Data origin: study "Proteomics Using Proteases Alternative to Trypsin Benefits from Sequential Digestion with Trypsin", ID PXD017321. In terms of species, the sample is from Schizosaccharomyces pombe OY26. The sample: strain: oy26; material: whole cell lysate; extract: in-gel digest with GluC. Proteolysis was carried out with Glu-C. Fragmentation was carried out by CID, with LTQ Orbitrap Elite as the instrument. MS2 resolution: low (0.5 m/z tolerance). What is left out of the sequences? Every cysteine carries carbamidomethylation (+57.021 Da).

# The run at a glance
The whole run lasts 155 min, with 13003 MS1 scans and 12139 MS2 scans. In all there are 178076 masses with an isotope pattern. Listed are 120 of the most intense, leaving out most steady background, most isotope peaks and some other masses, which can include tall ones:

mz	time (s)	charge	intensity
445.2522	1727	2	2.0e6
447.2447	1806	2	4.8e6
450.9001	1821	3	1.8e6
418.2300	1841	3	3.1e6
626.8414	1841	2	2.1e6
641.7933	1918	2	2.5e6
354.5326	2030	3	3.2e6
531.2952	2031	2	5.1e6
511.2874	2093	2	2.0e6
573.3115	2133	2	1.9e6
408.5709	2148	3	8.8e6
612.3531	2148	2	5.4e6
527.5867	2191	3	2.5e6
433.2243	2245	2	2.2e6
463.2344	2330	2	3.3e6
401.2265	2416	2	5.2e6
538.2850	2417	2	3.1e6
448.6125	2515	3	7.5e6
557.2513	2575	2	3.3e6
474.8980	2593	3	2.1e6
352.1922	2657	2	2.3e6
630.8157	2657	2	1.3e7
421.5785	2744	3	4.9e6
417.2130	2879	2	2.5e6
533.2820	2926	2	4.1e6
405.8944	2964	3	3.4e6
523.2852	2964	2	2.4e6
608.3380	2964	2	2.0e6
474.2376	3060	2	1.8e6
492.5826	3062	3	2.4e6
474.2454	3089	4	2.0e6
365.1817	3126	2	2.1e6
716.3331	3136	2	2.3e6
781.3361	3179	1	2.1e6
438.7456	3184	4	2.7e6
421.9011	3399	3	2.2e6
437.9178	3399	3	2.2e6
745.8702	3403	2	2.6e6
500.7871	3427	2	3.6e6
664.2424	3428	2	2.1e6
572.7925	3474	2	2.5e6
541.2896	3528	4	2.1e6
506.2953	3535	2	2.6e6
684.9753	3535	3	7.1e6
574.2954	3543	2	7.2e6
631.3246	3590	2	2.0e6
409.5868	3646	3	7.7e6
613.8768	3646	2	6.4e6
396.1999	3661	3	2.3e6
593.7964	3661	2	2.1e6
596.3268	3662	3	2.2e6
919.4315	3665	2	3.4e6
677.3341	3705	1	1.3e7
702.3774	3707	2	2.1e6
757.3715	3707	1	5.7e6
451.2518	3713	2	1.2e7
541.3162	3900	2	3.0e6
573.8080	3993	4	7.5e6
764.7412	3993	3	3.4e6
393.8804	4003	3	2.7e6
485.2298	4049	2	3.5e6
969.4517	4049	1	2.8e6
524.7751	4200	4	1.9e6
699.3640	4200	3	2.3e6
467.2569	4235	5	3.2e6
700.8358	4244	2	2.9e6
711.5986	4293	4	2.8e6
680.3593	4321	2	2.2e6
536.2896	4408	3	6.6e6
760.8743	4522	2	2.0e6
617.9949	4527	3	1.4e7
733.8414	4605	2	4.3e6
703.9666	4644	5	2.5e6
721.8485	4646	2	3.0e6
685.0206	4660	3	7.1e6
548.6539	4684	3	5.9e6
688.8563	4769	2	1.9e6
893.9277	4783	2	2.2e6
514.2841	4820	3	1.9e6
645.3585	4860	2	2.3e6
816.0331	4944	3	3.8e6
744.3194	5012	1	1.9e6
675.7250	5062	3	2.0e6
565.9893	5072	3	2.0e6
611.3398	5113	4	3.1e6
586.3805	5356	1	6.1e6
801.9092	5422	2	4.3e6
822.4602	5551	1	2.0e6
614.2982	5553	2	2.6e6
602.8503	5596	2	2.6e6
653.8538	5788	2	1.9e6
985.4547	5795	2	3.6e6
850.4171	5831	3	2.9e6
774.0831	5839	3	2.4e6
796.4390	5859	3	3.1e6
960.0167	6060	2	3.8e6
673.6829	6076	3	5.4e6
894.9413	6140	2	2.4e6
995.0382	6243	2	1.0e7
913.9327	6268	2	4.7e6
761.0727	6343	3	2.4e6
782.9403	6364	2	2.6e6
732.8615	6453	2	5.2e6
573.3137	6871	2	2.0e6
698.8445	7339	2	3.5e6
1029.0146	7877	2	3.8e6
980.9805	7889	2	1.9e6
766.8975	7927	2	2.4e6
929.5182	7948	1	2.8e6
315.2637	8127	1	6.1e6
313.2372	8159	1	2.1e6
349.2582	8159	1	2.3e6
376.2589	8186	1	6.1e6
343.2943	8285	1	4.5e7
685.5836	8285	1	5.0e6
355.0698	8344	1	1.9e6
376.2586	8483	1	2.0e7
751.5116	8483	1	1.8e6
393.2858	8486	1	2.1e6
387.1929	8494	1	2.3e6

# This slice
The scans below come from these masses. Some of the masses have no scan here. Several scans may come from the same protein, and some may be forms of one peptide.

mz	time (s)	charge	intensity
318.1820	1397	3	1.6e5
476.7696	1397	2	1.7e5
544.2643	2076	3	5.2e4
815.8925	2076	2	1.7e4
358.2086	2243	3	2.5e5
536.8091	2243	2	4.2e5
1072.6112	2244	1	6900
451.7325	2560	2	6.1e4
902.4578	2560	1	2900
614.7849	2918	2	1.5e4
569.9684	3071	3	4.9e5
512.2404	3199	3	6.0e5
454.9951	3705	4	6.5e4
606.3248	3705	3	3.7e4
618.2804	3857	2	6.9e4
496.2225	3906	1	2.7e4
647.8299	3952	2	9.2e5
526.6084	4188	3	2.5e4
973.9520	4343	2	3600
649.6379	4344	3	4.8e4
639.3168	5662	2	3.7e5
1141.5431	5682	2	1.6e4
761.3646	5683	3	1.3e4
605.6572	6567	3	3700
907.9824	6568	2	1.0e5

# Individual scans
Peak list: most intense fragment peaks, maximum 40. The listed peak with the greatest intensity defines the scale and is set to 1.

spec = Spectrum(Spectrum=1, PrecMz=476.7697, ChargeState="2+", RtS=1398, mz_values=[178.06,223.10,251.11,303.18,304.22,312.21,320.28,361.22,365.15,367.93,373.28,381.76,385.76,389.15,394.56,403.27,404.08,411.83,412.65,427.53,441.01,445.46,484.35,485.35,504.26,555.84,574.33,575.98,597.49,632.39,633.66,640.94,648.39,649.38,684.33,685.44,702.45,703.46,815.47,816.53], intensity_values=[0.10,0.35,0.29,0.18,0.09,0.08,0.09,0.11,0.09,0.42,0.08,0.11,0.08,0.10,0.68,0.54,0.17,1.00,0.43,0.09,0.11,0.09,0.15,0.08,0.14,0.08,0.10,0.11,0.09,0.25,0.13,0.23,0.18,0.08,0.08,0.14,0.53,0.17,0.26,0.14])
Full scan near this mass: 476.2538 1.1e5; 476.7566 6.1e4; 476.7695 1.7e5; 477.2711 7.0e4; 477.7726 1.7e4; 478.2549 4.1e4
Possible sequences:
1. HIQRAKAE, 98%
From: Large ribosomal subunit protein eL19A (rpl1901, P05734) (or a close relative)
Ion assignments: a2 = 223.10, b2 = 251.11, b3-18 = 361.22, b6^2+ = 367.93, b7^2+ = 403.27, y5 = 574.33, y6-18 = 684.33, y6-17 = 685.44, y6 = 702.45, y6 iso1 = 703.46, y7 = 815.47, y7 iso1 = 816.53

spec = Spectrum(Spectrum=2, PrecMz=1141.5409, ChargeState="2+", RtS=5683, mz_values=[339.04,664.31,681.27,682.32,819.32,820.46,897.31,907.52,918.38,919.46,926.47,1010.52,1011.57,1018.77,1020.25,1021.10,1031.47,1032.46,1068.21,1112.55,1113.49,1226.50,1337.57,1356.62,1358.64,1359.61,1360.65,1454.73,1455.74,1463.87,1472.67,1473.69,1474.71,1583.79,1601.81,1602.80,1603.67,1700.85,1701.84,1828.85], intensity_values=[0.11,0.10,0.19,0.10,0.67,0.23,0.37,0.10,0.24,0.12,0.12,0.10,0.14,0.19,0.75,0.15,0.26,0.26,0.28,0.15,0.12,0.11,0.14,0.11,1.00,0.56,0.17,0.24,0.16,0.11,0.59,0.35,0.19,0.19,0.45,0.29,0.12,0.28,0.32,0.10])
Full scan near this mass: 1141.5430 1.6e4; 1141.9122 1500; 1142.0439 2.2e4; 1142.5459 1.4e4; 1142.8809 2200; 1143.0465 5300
Possible sequences:
1. NEPIQVENPTELVRDDGEVE, 99%
From: Oxysterol-binding protein-like protein 1 (obp1, O94512)
Ion assignments: b6-17 = 664.31, b6 = 681.27, b6 iso1 = 682.32, y7 = 819.32, y7 iso1 = 820.46, b8-17 = 907.52, y8 = 918.38, y8 iso1 = 919.46, y18^2+ = 1020.25, y9 = 1031.47, b19^2+ = 1068.21, y12 = 1358.64, y12 iso1 = 1359.61, y13-18 = 1454.73, y13-18 iso1 = 1455.74, y13 = 1472.67, y13 iso1 = 1473.69, y14-18 = 1583.79, y14 or b14-18 = 1601.81, y15 = 1700.85, y15 iso1 = 1701.84, y16 = 1828.85

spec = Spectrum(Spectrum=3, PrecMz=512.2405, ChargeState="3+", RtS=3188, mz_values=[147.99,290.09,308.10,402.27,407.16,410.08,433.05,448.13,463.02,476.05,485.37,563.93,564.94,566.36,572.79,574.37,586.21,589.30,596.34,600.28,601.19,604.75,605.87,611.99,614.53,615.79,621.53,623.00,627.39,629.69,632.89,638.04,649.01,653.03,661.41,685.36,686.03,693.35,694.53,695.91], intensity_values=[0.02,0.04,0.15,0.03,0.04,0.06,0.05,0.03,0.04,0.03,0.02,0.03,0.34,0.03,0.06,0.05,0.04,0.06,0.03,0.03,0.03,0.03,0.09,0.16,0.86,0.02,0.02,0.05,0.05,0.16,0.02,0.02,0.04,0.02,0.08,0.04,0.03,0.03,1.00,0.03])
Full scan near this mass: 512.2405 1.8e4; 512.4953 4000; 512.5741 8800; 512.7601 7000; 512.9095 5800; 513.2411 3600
Possible sequences: no confident match

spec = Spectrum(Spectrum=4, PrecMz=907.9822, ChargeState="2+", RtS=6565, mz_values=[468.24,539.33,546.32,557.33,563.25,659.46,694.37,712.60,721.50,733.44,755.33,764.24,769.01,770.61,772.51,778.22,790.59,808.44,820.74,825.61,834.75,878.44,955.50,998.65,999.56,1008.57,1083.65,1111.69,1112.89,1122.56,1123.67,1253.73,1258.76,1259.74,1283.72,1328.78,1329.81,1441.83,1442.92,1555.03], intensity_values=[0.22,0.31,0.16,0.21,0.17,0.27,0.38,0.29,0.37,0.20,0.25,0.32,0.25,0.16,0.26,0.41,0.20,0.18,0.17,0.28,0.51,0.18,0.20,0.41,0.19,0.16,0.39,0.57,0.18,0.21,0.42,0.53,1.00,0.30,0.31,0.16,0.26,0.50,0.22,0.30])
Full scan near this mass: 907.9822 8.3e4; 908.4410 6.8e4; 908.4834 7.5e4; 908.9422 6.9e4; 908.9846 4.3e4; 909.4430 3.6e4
Possible sequences:
1. LLGSDAPLEKVCSALLE, 90%
From: Putative ribosome biogenesis protein C8F11.04 (SPAC8F11.04, Q9UT32)
Ion assignments: b5-18 = 468.24, b6-18 = 539.33, b6 = 557.33, b14^2+ = 721.50, b15^2+ = 778.22, b16^2+ = 834.75, b9-18 = 878.44, b11 = 1123.67, y11 = 1258.76, y11 iso1 = 1259.74, b12 = 1283.72, y12 = 1329.81, b14 = 1441.83, b14 iso1 = 1442.92, b15 = 1555.03

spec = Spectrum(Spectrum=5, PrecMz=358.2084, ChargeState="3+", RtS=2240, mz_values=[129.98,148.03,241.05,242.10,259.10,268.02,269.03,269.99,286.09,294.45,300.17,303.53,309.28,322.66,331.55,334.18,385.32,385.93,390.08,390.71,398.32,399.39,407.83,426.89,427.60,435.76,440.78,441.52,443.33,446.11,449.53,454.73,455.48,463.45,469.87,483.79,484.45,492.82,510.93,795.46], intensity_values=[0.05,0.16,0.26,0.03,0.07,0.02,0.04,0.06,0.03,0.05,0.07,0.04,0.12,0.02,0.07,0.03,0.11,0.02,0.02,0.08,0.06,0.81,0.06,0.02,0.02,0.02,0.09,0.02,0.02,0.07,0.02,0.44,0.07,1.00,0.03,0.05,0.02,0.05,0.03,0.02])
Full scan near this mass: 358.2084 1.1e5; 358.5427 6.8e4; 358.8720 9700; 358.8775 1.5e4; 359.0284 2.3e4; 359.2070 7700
Possible sequences:
1. ANRTKLIQE, 95%
From: Large ribosomal subunit protein eL19A (rpl1901, P05734) (or a close relative)
Ion assignments: y1-18 = 129.98, y1 = 148.03, y2-17 = 259.10, b5^2+ = 286.09, b8^3+ = 309.28, b7-17^2+ or b7-18^2+ = 390.71, b7^2+ = 399.39, b4 = 443.33, b8-18^2+ or b8-17^2+ = 454.73, b8^2+ = 463.45

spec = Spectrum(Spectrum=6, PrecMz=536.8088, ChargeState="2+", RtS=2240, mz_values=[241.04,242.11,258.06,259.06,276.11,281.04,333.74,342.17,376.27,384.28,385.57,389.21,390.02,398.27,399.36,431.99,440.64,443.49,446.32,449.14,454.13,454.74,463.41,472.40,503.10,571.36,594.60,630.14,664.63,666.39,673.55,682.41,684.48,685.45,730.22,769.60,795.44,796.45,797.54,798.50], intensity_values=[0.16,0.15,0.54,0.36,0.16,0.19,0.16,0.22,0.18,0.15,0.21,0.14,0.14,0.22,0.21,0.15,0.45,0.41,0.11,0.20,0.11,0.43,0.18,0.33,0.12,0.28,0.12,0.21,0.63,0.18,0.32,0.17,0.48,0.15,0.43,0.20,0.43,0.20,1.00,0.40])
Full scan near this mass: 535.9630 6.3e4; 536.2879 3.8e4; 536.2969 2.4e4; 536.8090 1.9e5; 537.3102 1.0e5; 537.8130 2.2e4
Possible sequences:
1. ANRTKLIQE, 99%
From: Large ribosomal subunit protein eL19A (rpl1901, P05734) (or a close relative)
Ion assignments: y2 = 276.11, b3 = 342.17, y3 = 389.21, b5 = 571.36, b6-18 = 666.39, b6 = 684.48, b6 iso1 = 685.45, b7 = 797.54, b7 iso1 = 798.50

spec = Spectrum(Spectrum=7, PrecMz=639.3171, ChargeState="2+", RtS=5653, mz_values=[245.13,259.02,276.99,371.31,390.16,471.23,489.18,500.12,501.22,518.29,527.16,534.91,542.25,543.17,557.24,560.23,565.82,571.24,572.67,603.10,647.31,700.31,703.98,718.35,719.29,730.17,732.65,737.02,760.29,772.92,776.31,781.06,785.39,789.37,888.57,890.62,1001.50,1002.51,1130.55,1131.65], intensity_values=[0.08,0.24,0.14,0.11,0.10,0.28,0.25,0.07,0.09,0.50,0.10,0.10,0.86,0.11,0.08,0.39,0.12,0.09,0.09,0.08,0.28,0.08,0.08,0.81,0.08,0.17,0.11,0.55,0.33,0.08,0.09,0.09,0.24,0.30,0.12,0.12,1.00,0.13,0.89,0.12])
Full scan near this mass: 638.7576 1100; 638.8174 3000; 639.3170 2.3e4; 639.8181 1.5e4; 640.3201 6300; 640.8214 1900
Possible sequences:
1. [Gln->pyro-Glu]-QLYTAAEKIEE, 50%
2. [Gln->pyro-Glu]-QIYTAAEKIEE, 50%
Mass alone cannot separate the I and L versions.
From: Large ribosomal subunit protein eL19A (rpl1901, P05734) (or a close relative)
Ion assignments, taking the likeliest candidate: y2-18 = 259.02, y2 = 276.99, y3 = 390.16, b4-18 = 471.23, b4 = 489.18, y4-18 = 500.12, y4-17 or b9^2+ = 501.22, y4 = 518.29, y9^2+ = 527.16, b5-18 = 542.25, b5-18 iso1 = 543.17, b5 = 560.23, b10^2+ = 565.82, y5 = 647.31, y6-18 = 700.31, y6 = 718.35, y6 iso1 = 719.29, b7 = 760.29, y7 = 789.37, b8 = 888.57, b9 = 1001.50, b9 iso1 = 1002.51, b10 = 1130.55, b10 iso1 = 1131.65

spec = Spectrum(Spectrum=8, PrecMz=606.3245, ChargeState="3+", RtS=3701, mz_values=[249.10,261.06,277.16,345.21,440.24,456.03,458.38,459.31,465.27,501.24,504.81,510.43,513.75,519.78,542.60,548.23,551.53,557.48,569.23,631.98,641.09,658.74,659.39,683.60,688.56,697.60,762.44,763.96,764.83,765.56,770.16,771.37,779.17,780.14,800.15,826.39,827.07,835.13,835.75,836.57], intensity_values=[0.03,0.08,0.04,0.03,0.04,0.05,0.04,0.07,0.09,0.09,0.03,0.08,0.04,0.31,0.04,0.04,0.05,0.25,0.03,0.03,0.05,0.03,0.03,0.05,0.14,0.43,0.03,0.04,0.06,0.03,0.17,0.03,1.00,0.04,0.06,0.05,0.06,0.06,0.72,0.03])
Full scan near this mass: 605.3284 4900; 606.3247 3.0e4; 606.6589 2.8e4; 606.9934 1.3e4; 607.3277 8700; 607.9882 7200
Possible sequences:
1. SGKIDKHLYHTLYLE, 99%
From: Large ribosomal subunit protein eL19A (rpl1901, P05734) (or a close relative)
Ion assignments: y2 = 261.06, b8^2+ = 440.24, b12^3+ = 465.27, b5 = 501.24, b13^3+ = 519.78, b14^3+ = 557.48, b11^2+ = 641.09, b12-18^2+ = 688.56, b12^2+ = 697.60, b13-18^2+ = 770.16, b13^2+ = 779.17, b14^2+ = 835.75

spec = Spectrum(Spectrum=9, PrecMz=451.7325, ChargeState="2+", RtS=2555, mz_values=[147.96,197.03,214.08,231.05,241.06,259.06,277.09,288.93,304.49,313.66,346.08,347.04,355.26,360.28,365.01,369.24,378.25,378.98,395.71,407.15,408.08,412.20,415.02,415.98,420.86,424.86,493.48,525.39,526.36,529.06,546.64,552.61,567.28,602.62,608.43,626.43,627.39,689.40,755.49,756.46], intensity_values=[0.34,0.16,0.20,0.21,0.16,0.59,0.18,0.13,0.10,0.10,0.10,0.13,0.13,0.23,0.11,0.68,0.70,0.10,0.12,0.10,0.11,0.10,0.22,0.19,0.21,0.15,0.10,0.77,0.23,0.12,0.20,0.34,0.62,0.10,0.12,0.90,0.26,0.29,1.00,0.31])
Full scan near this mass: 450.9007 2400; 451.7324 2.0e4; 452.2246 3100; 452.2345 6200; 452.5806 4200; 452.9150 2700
Possible sequences:
1. GRPTLTEE, 99%
From: Oxysterol-binding protein-like protein 1 (obp1, O94512)
Ion assignments: y1 = 147.96, b2 = 214.08, y2 = 277.09, y3 = 378.25, b4 = 412.20, b5 = 525.39, b5 iso1 = 526.36, b6-18 = 608.43, b6 = 626.43, b6 iso1 = 627.39, y6 = 689.40, b7 = 755.49, b7 iso1 = 756.46

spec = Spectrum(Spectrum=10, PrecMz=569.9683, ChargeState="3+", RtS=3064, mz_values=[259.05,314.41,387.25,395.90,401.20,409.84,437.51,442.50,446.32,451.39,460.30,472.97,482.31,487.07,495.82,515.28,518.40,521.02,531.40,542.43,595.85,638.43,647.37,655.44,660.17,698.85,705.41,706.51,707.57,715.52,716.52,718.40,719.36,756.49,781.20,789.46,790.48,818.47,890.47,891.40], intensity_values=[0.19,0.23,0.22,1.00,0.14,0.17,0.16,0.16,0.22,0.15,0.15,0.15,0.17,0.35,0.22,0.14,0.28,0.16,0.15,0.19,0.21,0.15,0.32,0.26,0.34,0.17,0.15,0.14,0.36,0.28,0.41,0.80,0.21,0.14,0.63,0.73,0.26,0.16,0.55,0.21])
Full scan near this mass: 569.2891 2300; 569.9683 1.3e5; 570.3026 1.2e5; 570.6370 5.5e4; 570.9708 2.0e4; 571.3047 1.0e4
Possible sequences:
1. KREQLYTAAEKIEE, 50%
2. KREQIYTAAEKIEE, 50%
Mass alone cannot separate the I and L versions.
From: Large ribosomal subunit protein eL19A (rpl1901, P05734) (or a close relative)
Ion assignments, taking the likeliest candidate: b6^2+ = 409.84, b7-18^2+ = 451.39, b7^2+ = 460.30, b8^2+ = 495.82, y4 = 518.40, b9^2+ = 531.40, b4 = 542.43, b10^2+ = 595.85, b5-17 = 638.43, y5 = 647.37, b5 = 655.44, b11^2+ = 660.17, b12-18^2+ = 707.57, b12^2+ = 716.52, y6 = 718.40, y6 iso1 = 719.36, b13^2+ = 781.20, y7 = 789.46, b6 = 818.47, y8 = 890.47, y8 iso1 = 891.40

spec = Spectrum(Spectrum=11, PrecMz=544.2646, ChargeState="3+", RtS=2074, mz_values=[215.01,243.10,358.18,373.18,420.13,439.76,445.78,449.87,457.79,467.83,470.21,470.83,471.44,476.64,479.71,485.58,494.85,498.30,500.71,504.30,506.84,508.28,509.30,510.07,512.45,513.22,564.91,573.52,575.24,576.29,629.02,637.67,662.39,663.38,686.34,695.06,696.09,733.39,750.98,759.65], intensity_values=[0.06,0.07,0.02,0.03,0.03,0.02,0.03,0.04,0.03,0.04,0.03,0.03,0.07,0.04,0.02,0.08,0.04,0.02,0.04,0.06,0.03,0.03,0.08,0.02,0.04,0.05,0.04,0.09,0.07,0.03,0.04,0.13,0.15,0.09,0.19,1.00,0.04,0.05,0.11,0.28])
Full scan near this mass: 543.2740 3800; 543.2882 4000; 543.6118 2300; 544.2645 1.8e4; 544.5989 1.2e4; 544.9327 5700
Possible sequences:
1. IEDQQRQASAAREE, 99%
From: Oxysterol-binding protein-like protein 1 (obp1, O94512)
Ion assignments: b2 = 243.10, b3 = 358.18, b7^2+ = 449.87, y4 = 504.30, y9^2+ = 509.30, y10^2+ = 573.52, y5 = 575.24, y5 iso1 = 576.29, y11^2+ = 637.67, y6 = 662.39, y12^2+ = 695.06, y7 = 733.39, y13^2+ = 759.65

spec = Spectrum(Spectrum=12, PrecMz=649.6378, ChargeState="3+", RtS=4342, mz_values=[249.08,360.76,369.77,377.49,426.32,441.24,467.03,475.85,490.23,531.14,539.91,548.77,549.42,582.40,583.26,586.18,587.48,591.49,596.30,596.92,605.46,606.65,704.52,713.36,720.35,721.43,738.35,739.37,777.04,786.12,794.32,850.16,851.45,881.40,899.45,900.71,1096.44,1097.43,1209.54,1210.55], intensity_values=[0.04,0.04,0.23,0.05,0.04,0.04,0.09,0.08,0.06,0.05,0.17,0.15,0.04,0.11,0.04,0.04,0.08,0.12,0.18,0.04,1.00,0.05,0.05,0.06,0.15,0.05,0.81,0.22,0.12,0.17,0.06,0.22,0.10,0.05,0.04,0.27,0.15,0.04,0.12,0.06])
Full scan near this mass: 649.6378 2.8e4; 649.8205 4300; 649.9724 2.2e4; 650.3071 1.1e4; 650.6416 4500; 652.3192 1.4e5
Possible sequences:
1. DHTLDPDSSQLPTYKTE, 99%
From: Oxysterol-binding protein-like protein 1 (obp1, O94512)
Ion assignments: y2 = 249.08, y6^2+ = 369.77, y7^2+ = 426.32, b8^2+ = 441.24, b9-18^2+ = 475.85, y8^2+ = 490.23, b10-18^2+ = 539.91, b10^2+ = 548.77, b5 = 582.40, b5 iso1 = 583.26, b11-18^2+ = 596.30, b11^2+ = 605.46, b13^2+ = 704.52, y6-18 = 720.35, y6 = 738.35, y6 iso1 = 739.37, b14-18^2+ = 777.04, b14^2+ = 786.12, b7 = 794.32, b15^2+ = 850.16, y7 = 851.45, b8 = 881.40, b16^2+ = 900.71, b10 = 1096.44, b10 iso1 = 1097.43, b11 = 1209.54, b11 iso1 = 1210.55

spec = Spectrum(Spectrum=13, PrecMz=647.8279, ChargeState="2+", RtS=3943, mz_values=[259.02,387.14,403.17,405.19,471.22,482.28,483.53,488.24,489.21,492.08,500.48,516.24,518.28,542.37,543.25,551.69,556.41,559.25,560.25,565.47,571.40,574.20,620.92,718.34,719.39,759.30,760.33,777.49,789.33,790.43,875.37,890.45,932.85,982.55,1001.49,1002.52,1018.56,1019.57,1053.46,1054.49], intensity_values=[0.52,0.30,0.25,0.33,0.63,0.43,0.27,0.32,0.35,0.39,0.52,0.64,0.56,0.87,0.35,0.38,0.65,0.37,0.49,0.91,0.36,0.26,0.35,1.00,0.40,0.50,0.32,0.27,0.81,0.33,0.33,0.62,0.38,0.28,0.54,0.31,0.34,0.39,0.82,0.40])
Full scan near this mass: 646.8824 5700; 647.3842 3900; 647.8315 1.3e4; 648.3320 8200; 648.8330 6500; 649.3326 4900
Possible sequences:
1. QLYTAAEKIEE, 50%
2. QIYTAAEKIEE, 50%
Mass alone cannot separate the I and L versions.
From: Large ribosomal subunit protein eL19A (rpl1901, P05734) (or a close relative)
Ion assignments, taking the likeliest candidate: b3-18 = 387.14, b3 = 405.19, b4-18 = 488.24, b4-17 = 489.21, y4 = 518.28, b5-18 = 559.25, b10^2+ = 574.20, y6 = 718.34, y6 iso1 = 719.39, b7 = 777.49, y7 = 789.33, y7 iso1 = 790.43, y8 = 890.45, b9 = 1018.56, y9 = 1053.46, y9 iso1 = 1054.49

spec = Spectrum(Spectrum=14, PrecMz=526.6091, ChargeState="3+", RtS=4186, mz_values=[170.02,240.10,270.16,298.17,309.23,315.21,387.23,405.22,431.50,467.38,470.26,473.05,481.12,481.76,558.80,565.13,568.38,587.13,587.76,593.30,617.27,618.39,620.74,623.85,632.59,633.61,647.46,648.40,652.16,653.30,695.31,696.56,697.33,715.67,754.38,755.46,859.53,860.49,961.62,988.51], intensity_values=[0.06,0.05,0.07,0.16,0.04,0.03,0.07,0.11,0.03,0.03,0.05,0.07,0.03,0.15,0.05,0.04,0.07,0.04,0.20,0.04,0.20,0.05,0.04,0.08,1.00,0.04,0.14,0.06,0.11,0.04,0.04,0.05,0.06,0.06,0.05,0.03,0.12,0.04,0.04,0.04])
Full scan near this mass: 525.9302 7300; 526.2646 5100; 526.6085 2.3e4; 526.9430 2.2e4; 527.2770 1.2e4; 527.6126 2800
Possible sequences:
1. WKPRFFVPDEKE, 99%
From: Oxysterol-binding protein-like protein 1 (obp1, O94512)
Ion assignments: b2-17 = 298.17, y5^2+ = 309.23, b2 = 315.21, y3-18 = 387.23, y3 = 405.22, b7^2+ = 481.76, b4 = 568.38, b9^2+ = 587.76, y5 = 617.27, y5 iso1 = 618.39, y10^2+ = 632.59, b10^2+ = 652.16, y11^2+ = 696.56, b5-18 = 697.33, b7 = 961.62

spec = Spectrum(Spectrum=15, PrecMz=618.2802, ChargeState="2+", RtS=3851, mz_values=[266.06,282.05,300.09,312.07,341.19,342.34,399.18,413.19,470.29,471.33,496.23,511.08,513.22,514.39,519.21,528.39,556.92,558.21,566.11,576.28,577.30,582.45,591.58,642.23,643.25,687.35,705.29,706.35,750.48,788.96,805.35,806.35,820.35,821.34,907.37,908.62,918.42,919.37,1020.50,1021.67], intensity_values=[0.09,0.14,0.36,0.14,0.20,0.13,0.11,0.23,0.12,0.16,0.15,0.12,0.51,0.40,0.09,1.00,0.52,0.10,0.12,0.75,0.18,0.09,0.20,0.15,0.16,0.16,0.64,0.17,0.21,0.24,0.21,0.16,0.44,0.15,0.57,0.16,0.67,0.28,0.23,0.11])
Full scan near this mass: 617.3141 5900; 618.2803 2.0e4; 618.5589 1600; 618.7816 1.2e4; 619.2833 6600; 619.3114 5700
Possible sequences:
1. QSLSDEYIHGS, 99%
From: Oxysterol-binding protein-like protein 1 (obp1, O94512)
Ion assignments: y3-18 = 282.05, y3 = 300.09, b3-17 = 312.07, b4-17 = 399.18, y4 = 413.19, b5-18 = 513.22, y5 = 576.28, y5 iso1 = 577.30, b6-18 = 642.23, b6-17 = 643.25, y6-18 = 687.35, y6 = 705.29, y6 iso1 = 706.35, b7-18 = 805.35, y7 = 820.35, y7 iso1 = 821.34, y8 = 907.37, b8-18 = 918.42, y9 = 1020.50, y9 iso1 = 1021.67

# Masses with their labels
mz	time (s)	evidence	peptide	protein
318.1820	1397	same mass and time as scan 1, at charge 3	HIQRAKAE	rpl1901 (or a close relative)
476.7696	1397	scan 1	HIQRAKAE	rpl1901 (or a close relative)
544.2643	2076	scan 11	IEDQQRQASAAREE	obp1
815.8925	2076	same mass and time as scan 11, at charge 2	IEDQQRQASAAREE	obp1
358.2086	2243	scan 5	ANRTKLIQE	rpl1901 (or a close relative)
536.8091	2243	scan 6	ANRTKLIQE	rpl1901 (or a close relative)
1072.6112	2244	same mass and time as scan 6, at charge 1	ANRTKLIQE	rpl1901 (or a close relative)
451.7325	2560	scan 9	GRPTLTEE	obp1
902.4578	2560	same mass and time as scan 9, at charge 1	GRPTLTEE	obp1
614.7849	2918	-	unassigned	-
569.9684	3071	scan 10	KREQLYTAAEKIEE (I or L uncertain)	rpl1901 (or a close relative)
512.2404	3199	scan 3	unassigned	-
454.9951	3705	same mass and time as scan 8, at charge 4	SGKIDKHLYHTLYLE	rpl1901 (or a close relative)
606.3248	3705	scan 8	SGKIDKHLYHTLYLE	rpl1901 (or a close relative)
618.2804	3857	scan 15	QSLSDEYIHGS	obp1
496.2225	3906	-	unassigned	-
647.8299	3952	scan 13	QLYTAAEKIEE (I or L uncertain)	rpl1901 (or a close relative)
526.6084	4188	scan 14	WKPRFFVPDEKE	obp1
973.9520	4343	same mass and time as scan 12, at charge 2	DHTLDPDSSQLPTYKTE	obp1
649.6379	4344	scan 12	DHTLDPDSSQLPTYKTE	obp1
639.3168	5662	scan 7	[Gln->pyro-Glu]-QLYTAAEKIEE (I or L uncertain)	rpl1901 (or a close relative)
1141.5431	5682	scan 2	NEPIQVENPTELVRDDGEVE	obp1
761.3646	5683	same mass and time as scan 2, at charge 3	NEPIQVENPTELVRDDGEVE	obp1
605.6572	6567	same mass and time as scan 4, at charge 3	LLGSDAPLEKVCSALLE	SPAC8F11.04
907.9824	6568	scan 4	LLGSDAPLEKVCSALLE	SPAC8F11.04

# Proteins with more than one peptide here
- Scans 1, 5, 6, 7, 8, 10 and 13: 5 peptides of Large ribosomal subunit protein eL19A (rpl1901, P05734). These scans cover residues 112-126, 141-157 and 180-193 of its 193 residues. Each could also come from a close relative.
- Scans 2, 9, 11, 12, 14 and 15: 6 peptides of Oxysterol-binding protein-like protein 1 (obp1, O94512). These scans cover residues 12-31, 144-160, 462-475, 480-499 and 506-516 of its 516 residues.